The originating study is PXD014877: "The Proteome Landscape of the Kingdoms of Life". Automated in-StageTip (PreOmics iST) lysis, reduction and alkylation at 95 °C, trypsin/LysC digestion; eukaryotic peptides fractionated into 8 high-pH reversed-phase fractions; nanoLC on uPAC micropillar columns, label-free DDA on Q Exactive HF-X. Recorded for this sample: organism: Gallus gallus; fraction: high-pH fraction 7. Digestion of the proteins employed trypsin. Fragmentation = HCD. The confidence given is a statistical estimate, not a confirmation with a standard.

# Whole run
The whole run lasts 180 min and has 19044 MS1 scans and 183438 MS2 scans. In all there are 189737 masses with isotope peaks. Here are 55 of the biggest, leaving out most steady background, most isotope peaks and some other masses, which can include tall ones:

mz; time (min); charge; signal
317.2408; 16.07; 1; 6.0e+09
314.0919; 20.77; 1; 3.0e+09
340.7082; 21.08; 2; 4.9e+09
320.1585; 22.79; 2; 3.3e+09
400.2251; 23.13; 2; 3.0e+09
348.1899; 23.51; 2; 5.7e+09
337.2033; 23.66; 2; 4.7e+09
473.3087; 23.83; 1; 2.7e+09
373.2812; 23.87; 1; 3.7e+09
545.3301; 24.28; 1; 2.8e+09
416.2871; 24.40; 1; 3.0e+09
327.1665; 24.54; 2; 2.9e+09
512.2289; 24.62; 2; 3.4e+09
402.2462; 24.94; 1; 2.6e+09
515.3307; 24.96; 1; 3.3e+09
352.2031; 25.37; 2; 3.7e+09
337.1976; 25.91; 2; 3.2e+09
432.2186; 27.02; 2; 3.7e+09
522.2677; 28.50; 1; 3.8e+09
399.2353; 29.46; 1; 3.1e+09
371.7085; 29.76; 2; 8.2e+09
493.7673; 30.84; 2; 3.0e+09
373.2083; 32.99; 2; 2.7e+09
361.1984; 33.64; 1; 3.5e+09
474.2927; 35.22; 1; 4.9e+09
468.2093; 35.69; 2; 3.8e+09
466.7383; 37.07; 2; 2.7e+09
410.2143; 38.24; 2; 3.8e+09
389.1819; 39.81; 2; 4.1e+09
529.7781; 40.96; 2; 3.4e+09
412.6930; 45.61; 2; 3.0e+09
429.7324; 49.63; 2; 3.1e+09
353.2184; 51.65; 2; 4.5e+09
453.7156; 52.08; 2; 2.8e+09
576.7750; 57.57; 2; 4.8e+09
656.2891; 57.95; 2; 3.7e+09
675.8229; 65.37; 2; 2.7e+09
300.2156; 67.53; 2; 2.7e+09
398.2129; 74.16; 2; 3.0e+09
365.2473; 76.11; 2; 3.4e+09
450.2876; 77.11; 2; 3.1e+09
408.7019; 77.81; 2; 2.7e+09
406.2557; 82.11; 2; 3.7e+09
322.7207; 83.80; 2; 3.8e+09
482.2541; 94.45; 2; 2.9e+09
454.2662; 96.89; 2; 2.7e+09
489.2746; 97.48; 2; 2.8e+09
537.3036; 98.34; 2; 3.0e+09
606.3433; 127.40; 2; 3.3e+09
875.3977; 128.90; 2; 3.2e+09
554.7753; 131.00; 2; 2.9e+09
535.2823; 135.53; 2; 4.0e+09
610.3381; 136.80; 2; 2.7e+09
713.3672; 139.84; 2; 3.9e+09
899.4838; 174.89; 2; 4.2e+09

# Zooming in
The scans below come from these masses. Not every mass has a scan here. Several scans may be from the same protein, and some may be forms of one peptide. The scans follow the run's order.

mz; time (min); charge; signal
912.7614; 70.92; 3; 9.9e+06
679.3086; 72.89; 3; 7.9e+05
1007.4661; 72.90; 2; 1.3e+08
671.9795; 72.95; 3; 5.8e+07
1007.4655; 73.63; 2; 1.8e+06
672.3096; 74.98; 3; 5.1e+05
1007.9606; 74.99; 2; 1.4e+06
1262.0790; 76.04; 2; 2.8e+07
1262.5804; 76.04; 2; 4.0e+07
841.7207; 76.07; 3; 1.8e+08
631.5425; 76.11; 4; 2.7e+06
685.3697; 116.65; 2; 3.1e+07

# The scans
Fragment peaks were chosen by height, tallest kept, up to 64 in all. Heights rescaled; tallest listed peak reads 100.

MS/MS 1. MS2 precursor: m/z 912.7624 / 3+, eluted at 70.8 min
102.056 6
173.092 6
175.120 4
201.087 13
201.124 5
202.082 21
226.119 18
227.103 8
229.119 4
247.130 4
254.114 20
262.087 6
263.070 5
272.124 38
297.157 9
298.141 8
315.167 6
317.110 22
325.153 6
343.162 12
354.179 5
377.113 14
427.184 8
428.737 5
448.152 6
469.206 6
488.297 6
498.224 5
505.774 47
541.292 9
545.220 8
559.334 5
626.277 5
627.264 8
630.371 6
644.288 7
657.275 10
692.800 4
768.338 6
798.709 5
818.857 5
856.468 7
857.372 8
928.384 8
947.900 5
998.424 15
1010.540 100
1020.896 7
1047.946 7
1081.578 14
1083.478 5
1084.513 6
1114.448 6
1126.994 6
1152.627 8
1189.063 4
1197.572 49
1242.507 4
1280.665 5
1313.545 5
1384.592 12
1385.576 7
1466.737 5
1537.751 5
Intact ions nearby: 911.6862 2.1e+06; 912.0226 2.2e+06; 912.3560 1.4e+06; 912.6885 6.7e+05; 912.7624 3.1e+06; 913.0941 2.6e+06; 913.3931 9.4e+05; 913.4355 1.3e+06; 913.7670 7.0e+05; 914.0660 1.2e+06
Fragment annotation:
175.120: y1 +R
488.297: y4 +GAK[Carbamidomethyl]
559.334: y5 +A
630.371: y6 +A
856.468: y8 +PE
428.737: y8++
1010.540: y10 +PG
505.774: y10++
1081.578: y11 +A
541.292: y11++
1152.627: y12 +A
1280.665: y13 +Q
1466.737: y15 +GE
1084.513: y22++
1197.572: y24++ +PE
201.087: b2 +EA
272.124: b3 +A
343.162: b4 +A
1189.063: y24-NH3++
254.114: b3-H2O
325.153: b4-H2O
102.056: a1
173.092: a2
315.167: a4
226.119: internal APG
227.103: internal PE
297.157: internal AAPG
298.141: internal APE
427.184: internal PEAE
498.224: internal PEAEA
627.264: internal PEAEAE
Sequence: EAAAPEAEAETEAGEQAAPGPEAAGAK[Carbamidomethyl]R
Certainty: 0.70
Source protein: ATP-dependent RNA helicase (DDX18, A0A8V0ZNU6), if the peptide is right

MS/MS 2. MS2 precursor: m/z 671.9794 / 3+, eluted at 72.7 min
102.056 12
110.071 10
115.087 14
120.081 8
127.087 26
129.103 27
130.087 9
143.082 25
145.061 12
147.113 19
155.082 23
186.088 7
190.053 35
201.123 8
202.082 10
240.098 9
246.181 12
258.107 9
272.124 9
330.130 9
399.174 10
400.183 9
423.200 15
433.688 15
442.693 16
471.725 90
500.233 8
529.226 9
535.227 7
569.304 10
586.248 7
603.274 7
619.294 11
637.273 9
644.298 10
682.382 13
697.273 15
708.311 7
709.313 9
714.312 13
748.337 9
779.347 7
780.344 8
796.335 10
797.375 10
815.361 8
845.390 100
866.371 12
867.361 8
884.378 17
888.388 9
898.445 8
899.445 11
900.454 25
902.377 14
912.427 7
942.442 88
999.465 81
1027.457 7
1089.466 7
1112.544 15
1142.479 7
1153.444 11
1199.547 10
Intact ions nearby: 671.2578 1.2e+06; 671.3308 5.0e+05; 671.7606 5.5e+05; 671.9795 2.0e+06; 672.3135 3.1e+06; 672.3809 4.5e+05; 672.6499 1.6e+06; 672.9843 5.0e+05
Fragment annotation:
147.113: y1 +K
246.181: y2 +V
619.294: y5 +EDE
748.337: y6 +E
845.390: y7 +P
423.200: y7++
942.442: y8 +P
471.725: y8++
999.465: y9 +G
500.233: y9++
1112.544: y10 +L
143.082: b2 +AA
272.124: b3 +E
400.183: b4 +Q
529.226: b5 +E
586.248: b6 +G
714.312: b7 +Q
815.361: b8 +T
129.103: y1-H2O
130.087: y1-NH3
697.273: b7-NH3
884.378: b9-H2O
115.087: a2
127.087: internal GP-CO
155.082: internal GP
186.088: internal GQ
201.123: internal SL
240.098: internal EQ-H2O
258.107: internal EQ
102.056: E immonium
Sequence: AAEQEGQTSLGPPEEDEVK
Certainty: 0.99
Source protein: ATP-dependent RNA helicase (DDX18, A0A8V0ZNU6)

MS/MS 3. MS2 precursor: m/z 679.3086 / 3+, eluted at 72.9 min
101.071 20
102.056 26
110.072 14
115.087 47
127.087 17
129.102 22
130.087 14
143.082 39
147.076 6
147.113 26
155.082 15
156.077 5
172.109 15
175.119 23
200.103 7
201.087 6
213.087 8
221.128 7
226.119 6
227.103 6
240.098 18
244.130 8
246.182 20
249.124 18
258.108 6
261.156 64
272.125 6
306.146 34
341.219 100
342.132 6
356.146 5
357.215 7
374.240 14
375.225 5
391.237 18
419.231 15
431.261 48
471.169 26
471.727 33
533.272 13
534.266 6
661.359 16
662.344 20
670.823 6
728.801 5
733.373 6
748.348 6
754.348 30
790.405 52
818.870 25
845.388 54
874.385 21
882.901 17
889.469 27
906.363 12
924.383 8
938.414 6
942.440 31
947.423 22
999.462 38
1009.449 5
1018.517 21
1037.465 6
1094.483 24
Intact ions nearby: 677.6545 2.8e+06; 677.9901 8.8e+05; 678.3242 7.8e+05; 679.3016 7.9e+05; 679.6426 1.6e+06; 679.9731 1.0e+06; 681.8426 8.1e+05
Relative to scan 2, the neutral mass is about 21.99 Da heavier. Recurring here: that scan's b3, y1, y2, y6, y7, y8, y8++ and y9.
Fragment annotation:
147.113: y1 +K
246.182: y2 +V
375.225: y3 +E
748.348: y6 +EED
845.388: y7 +P
942.440: y8 +P
471.727: y8++
999.462: y9 +G
818.870: y15++
882.901: y16++ +Q
947.423: y17++ +E
143.082: b2 +AA
272.125: b3 +E
924.383: b9
1037.465: b10 +L
1094.483: b11 +G
129.102: y1-H2O
130.087: y1-NH3
357.215: y3-H2O
874.385: y16-NH3++
938.414: y17-H2O++
906.363: b9-H2O
115.087: a2
244.130: a3
356.146: internal PEE
101.071: Q immonium
102.056: E immonium
Sequence: AAEQEGQTSLGPPEEDEVK plus a sodium ion in place of a proton (+21.982 Da), site not determined
Certainty: 0.90
Source protein: ATP-dependent RNA helicase (DDX18, A0A8V0ZNU6)

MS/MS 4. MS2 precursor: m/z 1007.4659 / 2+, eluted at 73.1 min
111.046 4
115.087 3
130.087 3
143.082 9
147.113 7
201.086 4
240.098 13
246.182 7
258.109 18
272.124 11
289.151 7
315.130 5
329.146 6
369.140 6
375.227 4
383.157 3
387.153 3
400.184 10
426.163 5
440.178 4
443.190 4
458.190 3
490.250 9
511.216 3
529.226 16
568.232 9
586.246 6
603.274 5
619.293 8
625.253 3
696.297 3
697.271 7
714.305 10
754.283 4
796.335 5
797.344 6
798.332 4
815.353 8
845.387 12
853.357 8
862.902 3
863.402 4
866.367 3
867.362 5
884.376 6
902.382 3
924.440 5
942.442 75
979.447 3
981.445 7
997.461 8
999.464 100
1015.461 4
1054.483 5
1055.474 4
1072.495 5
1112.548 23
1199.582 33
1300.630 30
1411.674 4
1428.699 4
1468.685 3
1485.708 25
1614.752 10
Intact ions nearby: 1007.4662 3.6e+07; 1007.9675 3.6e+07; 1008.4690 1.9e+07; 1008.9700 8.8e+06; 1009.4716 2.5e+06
The same neutral mass as scan 2, in a different charge state and at about the same time. Shared peaks include that scan's b8, y1, y2, y5, y7, y8, y9 and y10.
Fragment annotation:
147.113: y1 +K
246.182: y2 +V
375.227: y3 +E
490.250: y4 +D
619.293: y5 +E
845.387: y7 +PE
942.442: y8 +P
999.464: y9 +G
1112.548: y10 +L
1199.582: y11 +S
1300.630: y12 +T
1428.699: y13 +Q
1485.708: y14 +G
1614.752: y15 +E
143.082: b2 +AA
272.124: b3 +E
400.184: b4 +Q
529.226: b5 +E
586.246: b6 +G
714.305: b7 +Q
815.353: b8 +T
902.382: b9 +S
1015.461: b10 +L
1072.495: b11 +G
130.087: y1-NH3
924.440: y8-H2O
981.445: y9-H2O
1468.685: y14-NH3
862.902: y16-H2O++
863.402: y16-NH3++
383.157: b4-NH3
511.216: b5-H2O
568.232: b6-H2O
696.297: b7-H2O
797.344: b8-H2O
798.332: b8-NH3
884.376: b9-H2O
997.461: b10-H2O
1054.483: b11-H2O
1055.474: b11-NH3
115.087: a2
201.086: internal AE
240.098: internal EQ-H2O
258.109: internal EQ
315.130: internal QEG
329.146: internal AEQ
369.140: internal EQE-H2O
387.153: internal EQE
443.190: internal QEGQ
458.190: internal AEQE
697.271: internal PPEEDE
Sequence: AAEQEGQTSLGPPEEDEVK
Certainty: 0.99
Source protein: ATP-dependent RNA helicase (DDX18, A0A8V0ZNU6)

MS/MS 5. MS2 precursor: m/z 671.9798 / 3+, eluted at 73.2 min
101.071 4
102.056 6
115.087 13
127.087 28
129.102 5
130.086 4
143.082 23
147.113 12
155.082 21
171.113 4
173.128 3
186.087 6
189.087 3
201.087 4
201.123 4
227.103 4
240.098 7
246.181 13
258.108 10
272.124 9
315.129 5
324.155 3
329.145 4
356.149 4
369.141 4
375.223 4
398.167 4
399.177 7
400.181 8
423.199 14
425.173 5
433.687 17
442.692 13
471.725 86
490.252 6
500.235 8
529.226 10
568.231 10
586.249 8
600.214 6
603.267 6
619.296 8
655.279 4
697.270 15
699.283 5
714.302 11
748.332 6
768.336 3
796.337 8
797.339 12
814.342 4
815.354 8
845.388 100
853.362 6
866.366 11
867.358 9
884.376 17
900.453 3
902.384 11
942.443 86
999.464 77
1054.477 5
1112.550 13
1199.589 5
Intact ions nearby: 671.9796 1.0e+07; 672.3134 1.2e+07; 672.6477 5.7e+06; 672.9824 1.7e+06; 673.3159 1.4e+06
The same neutral mass as scan 4, at another charge and at about the same time. Shared peaks include that scan's y3, y4, y5, y7, y8, y9, y10 and y11.
Fragment annotation:
147.113: y1 +K
246.181: y2 +V
375.223: y3 +E
490.252: y4 +D
619.296: y5 +E
748.332: y6 +E
845.388: y7 +P
423.199: y7++
942.443: y8 +P
471.725: y8++
999.464: y9 +G
500.235: y9++
1112.550: y10 +L
1199.589: y11 +S
143.082: b2 +AA
272.124: b3 +E
400.181: b4 +Q
529.226: b5 +E
586.249: b6 +G
714.302: b7 +Q
815.354: b8 +T
902.384: b9 +S
129.102: y1-H2O
130.086: y1-NH3
568.231: b6-H2O
797.339: b8-H2O
884.376: b9-H2O
1054.477: b11-H2O
115.087: a2
127.087: internal GP-CO
155.082: internal GP
171.113: internal LG
173.128: internal SL-CO
186.087: internal GQ
189.087: internal TS
201.087: internal AE
201.123: internal SL
227.103: internal PE
240.098: internal EQ-H2O
258.108: internal EQ
315.129: internal QEG
324.155: internal PPE
329.145: internal AEQ
600.214: internal PEEDE
697.270: internal PPEEDE
699.283: internal PEEDEV
101.071: Q immonium
102.056: E immonium
Sequence: AAEQEGQTSLGPPEEDEVK
Certainty: 0.99
Source protein: ATP-dependent RNA helicase (DDX18, A0A8V0ZNU6)

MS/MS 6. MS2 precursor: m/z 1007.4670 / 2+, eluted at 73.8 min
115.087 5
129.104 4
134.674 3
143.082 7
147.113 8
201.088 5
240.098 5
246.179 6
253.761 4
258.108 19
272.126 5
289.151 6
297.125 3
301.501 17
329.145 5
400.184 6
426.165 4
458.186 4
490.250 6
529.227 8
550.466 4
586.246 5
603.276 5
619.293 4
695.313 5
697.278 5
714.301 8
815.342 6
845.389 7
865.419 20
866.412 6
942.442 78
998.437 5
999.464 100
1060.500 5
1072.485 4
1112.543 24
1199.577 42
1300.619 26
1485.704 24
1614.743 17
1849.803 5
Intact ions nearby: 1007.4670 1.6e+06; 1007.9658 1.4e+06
Same neutral mass as scan 5, at another charge. Shared peaks include that scan's y2, y4, y5, y7, y8, y9, y10 and y11.
Fragment annotation:
147.113: y1 +K
246.179: y2 +V
490.250: y4 +DE
619.293: y5 +E
845.389: y7 +PE
942.442: y8 +P
999.464: y9 +G
1112.543: y10 +L
1199.577: y11 +S
1300.619: y12 +T
1485.704: y14 +GQ
1614.743: y15 +E
143.082: b2 +AA
272.126: b3 +E
400.184: b4 +Q
529.227: b5 +E
586.246: b6 +G
714.301: b7 +Q
815.342: b8 +T
1072.485: b11 +SLG
129.104: y1-H2O
697.278: b7-NH3
998.437: b10-NH3
1849.803: b18-H2O
115.087: a2
201.088: internal AE
240.098: internal EQ-H2O
258.108: internal EQ
329.145: internal AEQ
458.186: internal AEQE
Sequence: AAEQEGQTSLGPPEEDEVK
Certainty: 0.99
Source protein: ATP-dependent RNA helicase (DDX18, A0A8V0ZNU6)

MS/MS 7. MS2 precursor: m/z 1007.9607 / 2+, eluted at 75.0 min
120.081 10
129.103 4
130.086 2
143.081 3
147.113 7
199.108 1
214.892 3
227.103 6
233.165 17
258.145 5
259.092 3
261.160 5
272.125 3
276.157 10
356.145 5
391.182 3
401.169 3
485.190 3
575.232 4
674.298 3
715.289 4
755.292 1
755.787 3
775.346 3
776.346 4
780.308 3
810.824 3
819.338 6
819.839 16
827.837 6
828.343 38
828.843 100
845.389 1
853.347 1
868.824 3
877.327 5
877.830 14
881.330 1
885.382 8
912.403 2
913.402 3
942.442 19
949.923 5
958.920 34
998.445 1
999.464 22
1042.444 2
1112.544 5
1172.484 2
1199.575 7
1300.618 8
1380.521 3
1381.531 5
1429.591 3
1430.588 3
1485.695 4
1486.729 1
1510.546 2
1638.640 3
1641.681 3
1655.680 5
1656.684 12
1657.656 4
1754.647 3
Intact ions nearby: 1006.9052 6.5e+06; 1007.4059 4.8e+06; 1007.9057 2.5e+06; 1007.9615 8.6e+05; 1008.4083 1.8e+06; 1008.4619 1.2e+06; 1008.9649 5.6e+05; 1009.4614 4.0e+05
Relative to scan 6, this peptide measures about 0.99 Da heavier. Shared peaks include that scan's y1, y7, y8, y9, y10, y11, y12 and y14. Moved by the same mass: scan 6's b4 to 401.169, b7 to 715.289.
Fragment annotation:
147.113: y1 +K
845.389: y7
942.442: y8 +P
999.464: y9 +G
1112.544: y10 +L
1199.575: y11 +S
1300.618: y12 +T
1485.695: y14 +GQ
143.081: b2 +AA
272.125: b3 +E
401.169: b4 +Q[Deamidated]
715.289: b7 +EGQ
129.103: y1-H2O
130.086: y1-NH3
998.445: b10-H2O
Sequence: AAEQ[Deamidated]EGQTSLGPPEEDEVK
Certainty: 0.90
Also possible: AAEQ[Deamidated]EGQTSLGPPEEDVEK, 0.05
Source protein: ATP-dependent RNA helicase (DDX18, A0A8V0ZNU6)

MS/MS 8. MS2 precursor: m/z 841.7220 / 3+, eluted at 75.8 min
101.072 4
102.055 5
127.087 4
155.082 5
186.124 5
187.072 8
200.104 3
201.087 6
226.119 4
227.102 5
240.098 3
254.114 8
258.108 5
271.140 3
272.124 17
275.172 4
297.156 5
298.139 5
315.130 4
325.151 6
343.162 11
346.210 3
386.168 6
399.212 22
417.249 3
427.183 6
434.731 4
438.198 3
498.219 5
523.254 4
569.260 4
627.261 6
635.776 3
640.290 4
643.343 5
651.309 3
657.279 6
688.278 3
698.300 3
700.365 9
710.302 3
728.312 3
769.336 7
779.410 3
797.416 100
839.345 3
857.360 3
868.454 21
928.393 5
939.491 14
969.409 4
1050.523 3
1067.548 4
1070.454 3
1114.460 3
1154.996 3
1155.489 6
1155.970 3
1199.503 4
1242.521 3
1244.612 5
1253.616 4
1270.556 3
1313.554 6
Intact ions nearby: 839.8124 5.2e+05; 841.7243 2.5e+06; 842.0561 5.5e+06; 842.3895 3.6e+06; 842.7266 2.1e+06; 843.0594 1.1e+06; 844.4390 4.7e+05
Fragment annotation:
275.172: y3 +GAK
346.210: y4 +A
417.249: y5 +A
643.343: y7 +PE
700.365: y8 +G
797.416: y9 +P
399.212: y9++
868.454: y10 +A
434.731: y10++
939.491: y11 +A
1067.548: y12 +Q
1253.616: y14 +GE
201.087: b2 +EA
272.124: b3 +A
343.162: b4 +A
569.260: b6 +PE
640.290: b7 +A
769.336: b8 +E
969.409: b10 +AE
1070.454: b11 +T
1199.503: b12 +E
1270.556: b13 +A
779.410: y9-H2O
1050.523: y12-NH3
254.114: b3-H2O
325.151: b4-H2O
102.055: a1
127.087: internal PG-CO
155.082: internal PG
187.072: internal GE
200.104: internal QA
226.119: internal APG
227.102: internal PE
240.098: internal EQ-H2O
258.108: internal EQ
271.140: internal QAA
297.156: internal AAPG
298.139: internal APE
315.130: internal GEQ
386.168: internal AGEQ
427.183: internal PEAE
498.219: internal PEAEA
523.254: internal PGPEAA
627.261: internal PEAEAE
101.072: Q immonium
Sequence: EAAAPEAEAETEAGEQAAPGPEAAGAK
Certainty: 0.99
Source protein: ATP-dependent RNA helicase (DDX18, A0A8V0ZNU6)

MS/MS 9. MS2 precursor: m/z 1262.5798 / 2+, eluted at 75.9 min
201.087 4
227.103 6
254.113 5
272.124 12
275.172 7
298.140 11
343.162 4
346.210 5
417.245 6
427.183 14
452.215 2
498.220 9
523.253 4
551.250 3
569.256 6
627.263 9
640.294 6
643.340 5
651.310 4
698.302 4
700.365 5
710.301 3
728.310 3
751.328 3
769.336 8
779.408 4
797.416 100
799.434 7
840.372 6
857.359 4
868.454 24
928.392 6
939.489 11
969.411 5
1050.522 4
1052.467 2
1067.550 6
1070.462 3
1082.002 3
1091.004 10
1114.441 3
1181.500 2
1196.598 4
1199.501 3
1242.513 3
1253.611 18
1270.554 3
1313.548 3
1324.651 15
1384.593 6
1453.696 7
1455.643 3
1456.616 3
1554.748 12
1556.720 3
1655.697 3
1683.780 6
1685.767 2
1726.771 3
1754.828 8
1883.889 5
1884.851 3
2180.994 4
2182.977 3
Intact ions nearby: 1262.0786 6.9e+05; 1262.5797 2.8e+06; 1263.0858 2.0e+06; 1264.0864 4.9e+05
Fragment annotation:
275.172: y3 +GAK
346.210: y4 +A
417.245: y5 +A
643.340: y7 +PE
700.365: y8 +G
797.416: y9 +P
868.454: y10 +A
939.489: y11 +A
1067.550: y12 +Q
1196.598: y13 +E
1253.611: y14 +G
1324.651: y15 +A
1453.696: y16 +E
1554.748: y17 +T
1683.780: y18 +E
1754.828: y19 +A
2180.994: y23
1091.004: y23++
201.087: b2 +EA
272.124: b3 +A
343.162: b4 +A
569.256: b6 +PE
640.294: b7 +A
769.336: b8 +E
840.372: b9 +A
969.411: b10 +E
1070.462: b11 +T
1199.501: b12 +E
1270.554: b13 +A
1456.616: b15 +GE
1655.697: b17 +QA
779.408: y9-H2O
1050.522: y12-NH3
1082.002: y23-H2O++
254.113: b3-H2O
551.250: b6-H2O
751.328: b8-H2O
1052.467: b11-H2O
1181.500: b12-H2O
227.103: internal PE
298.140: internal APE
427.183: internal PEAE
452.215: internal PGPEA
498.220: internal PEAEA
523.253: internal PGPEAA
627.263: internal PEAEAE
Sequence: EAAAPEAEAETEAGEQAAPGPEAAGAK isolated at M+1
Certainty: 0.99
Source protein: ATP-dependent RNA helicase (DDX18, A0A8V0ZNU6)

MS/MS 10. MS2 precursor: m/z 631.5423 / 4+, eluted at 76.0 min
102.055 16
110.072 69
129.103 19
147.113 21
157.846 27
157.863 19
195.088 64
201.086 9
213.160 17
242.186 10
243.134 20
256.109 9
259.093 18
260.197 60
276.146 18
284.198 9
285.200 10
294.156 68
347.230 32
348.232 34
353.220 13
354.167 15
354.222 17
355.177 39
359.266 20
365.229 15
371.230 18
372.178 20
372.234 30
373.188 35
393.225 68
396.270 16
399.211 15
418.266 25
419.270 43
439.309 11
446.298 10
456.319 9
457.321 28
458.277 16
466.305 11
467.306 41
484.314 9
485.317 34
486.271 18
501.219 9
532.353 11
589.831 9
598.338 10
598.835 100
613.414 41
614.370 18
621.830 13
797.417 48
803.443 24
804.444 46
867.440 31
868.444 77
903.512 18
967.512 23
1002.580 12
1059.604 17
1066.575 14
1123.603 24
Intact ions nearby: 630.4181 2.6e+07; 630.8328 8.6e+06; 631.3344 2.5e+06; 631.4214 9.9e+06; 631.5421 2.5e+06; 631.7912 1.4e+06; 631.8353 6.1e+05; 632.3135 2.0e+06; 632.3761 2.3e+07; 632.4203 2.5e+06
The same neutral mass as scan 8, in a different charge state and at about the same time. Recurring here: scan 8's b2, y9, y9++ and y10.
Fragment annotation:
147.113: y1 +K
797.417: y9
399.211: y9++
868.444: y10 +A
201.086: b2 +EA
129.103: y1-H2O
102.055: a1
Sequence: EAAAPEAEAETEAGEQAAPGPEAAGAK
Certainty: 0.60
Source protein: ATP-dependent RNA helicase (DDX18, A0A8V0ZNU6), if the peptide is right

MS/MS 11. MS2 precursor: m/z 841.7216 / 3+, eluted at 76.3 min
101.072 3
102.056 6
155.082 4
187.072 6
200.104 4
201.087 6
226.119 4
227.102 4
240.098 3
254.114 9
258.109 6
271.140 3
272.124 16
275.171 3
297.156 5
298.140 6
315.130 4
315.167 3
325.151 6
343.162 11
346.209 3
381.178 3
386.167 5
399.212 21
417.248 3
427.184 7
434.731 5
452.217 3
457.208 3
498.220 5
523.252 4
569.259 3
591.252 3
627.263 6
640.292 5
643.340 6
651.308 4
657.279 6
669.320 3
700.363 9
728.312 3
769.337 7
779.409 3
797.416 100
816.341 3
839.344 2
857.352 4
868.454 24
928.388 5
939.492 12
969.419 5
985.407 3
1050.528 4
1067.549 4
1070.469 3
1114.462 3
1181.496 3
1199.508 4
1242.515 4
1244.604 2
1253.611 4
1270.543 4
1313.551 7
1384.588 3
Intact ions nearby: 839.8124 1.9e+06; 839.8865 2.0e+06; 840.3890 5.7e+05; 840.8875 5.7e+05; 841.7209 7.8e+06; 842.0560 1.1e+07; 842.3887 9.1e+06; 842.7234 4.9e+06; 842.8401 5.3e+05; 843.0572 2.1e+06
The same precursor as scan 8. The peaks in common include that scan's y8, y9, y9++, y10, y10++, y11, y12 and y14.
Fragment annotation:
275.171: y3 +GAK
346.209: y4 +A
417.248: y5 +A
643.340: y7 +PE
700.363: y8 +G
797.416: y9 +P
399.212: y9++
868.454: y10 +A
434.731: y10++
939.492: y11 +A
1067.549: y12 +Q
1253.611: y14 +GE
201.087: b2 +EA
272.124: b3 +A
343.162: b4 +A
569.259: b6 +PE
640.292: b7 +A
769.337: b8 +E
969.419: b10 +AE
1070.469: b11 +T
1199.508: b12 +E
1270.543: b13 +A
779.409: y9-H2O
1050.528: y12-NH3
254.114: b3-H2O
325.151: b4-H2O
1181.496: b12-H2O
102.056: a1
315.167: a4
155.082: internal PG
187.072: internal GE
200.104: internal QA
226.119: internal APG
227.102: internal PE
240.098: internal EQ-H2O
258.109: internal EQ
271.140: internal QAA
297.156: internal AAPG
298.140: internal APE
315.130: internal GEQ
381.178: internal PGPE
386.167: internal AGEQ
427.184: internal PEAE
452.217: internal PGPEA
498.220: internal PEAEA
523.252: internal PGPEAA
627.263: internal PEAEAE
101.072: Q immonium
Sequence: EAAAPEAEAETEAGEQAAPGPEAAGAK
Certainty: 0.99
Source protein: ATP-dependent RNA helicase (DDX18, A0A8V0ZNU6)

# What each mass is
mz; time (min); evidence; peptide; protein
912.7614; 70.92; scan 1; EAAAPEAEAETEAGEQAAPGPEAAGAK[Carbamidomethyl]R (uncertain); DDX18, if the peptide is right
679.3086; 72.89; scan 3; AAEQEGQTSLGPPEEDEVK and a sodium ion in place of a proton (+21.982 Da), position not fixed by the fragments; DDX18
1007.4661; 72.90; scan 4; AAEQEGQTSLGPPEEDEVK; DDX18
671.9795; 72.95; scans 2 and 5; AAEQEGQTSLGPPEEDEVK; DDX18
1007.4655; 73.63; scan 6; AAEQEGQTSLGPPEEDEVK; DDX18
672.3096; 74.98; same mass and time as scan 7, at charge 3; AAEQ[Deamidated]EGQTSLGPPEEDEVK; DDX18
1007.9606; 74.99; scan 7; AAEQ[Deamidated]EGQTSLGPPEEDEVK; DDX18
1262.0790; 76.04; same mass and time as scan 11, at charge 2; EAAAPEAEAETEAGEQAAPGPEAAGAK; DDX18
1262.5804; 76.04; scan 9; EAAAPEAEAETEAGEQAAPGPEAAGAK isolated at M+1; DDX18
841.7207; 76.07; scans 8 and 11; EAAAPEAEAETEAGEQAAPGPEAAGAK; DDX18
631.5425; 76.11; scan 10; EAAAPEAEAETEAGEQAAPGPEAAGAK (uncertain); DDX18, if the peptide is right
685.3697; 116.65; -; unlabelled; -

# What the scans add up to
- Scans 2, 3, 4, 5, 6, 7, 8, 9 and 11: 2 peptides of ATP-dependent RNA helicase (DDX18, A0A8V0ZNU6). These scans cover residues 35-80 of its 648 residues. Scans 1 and 10 may belong here too.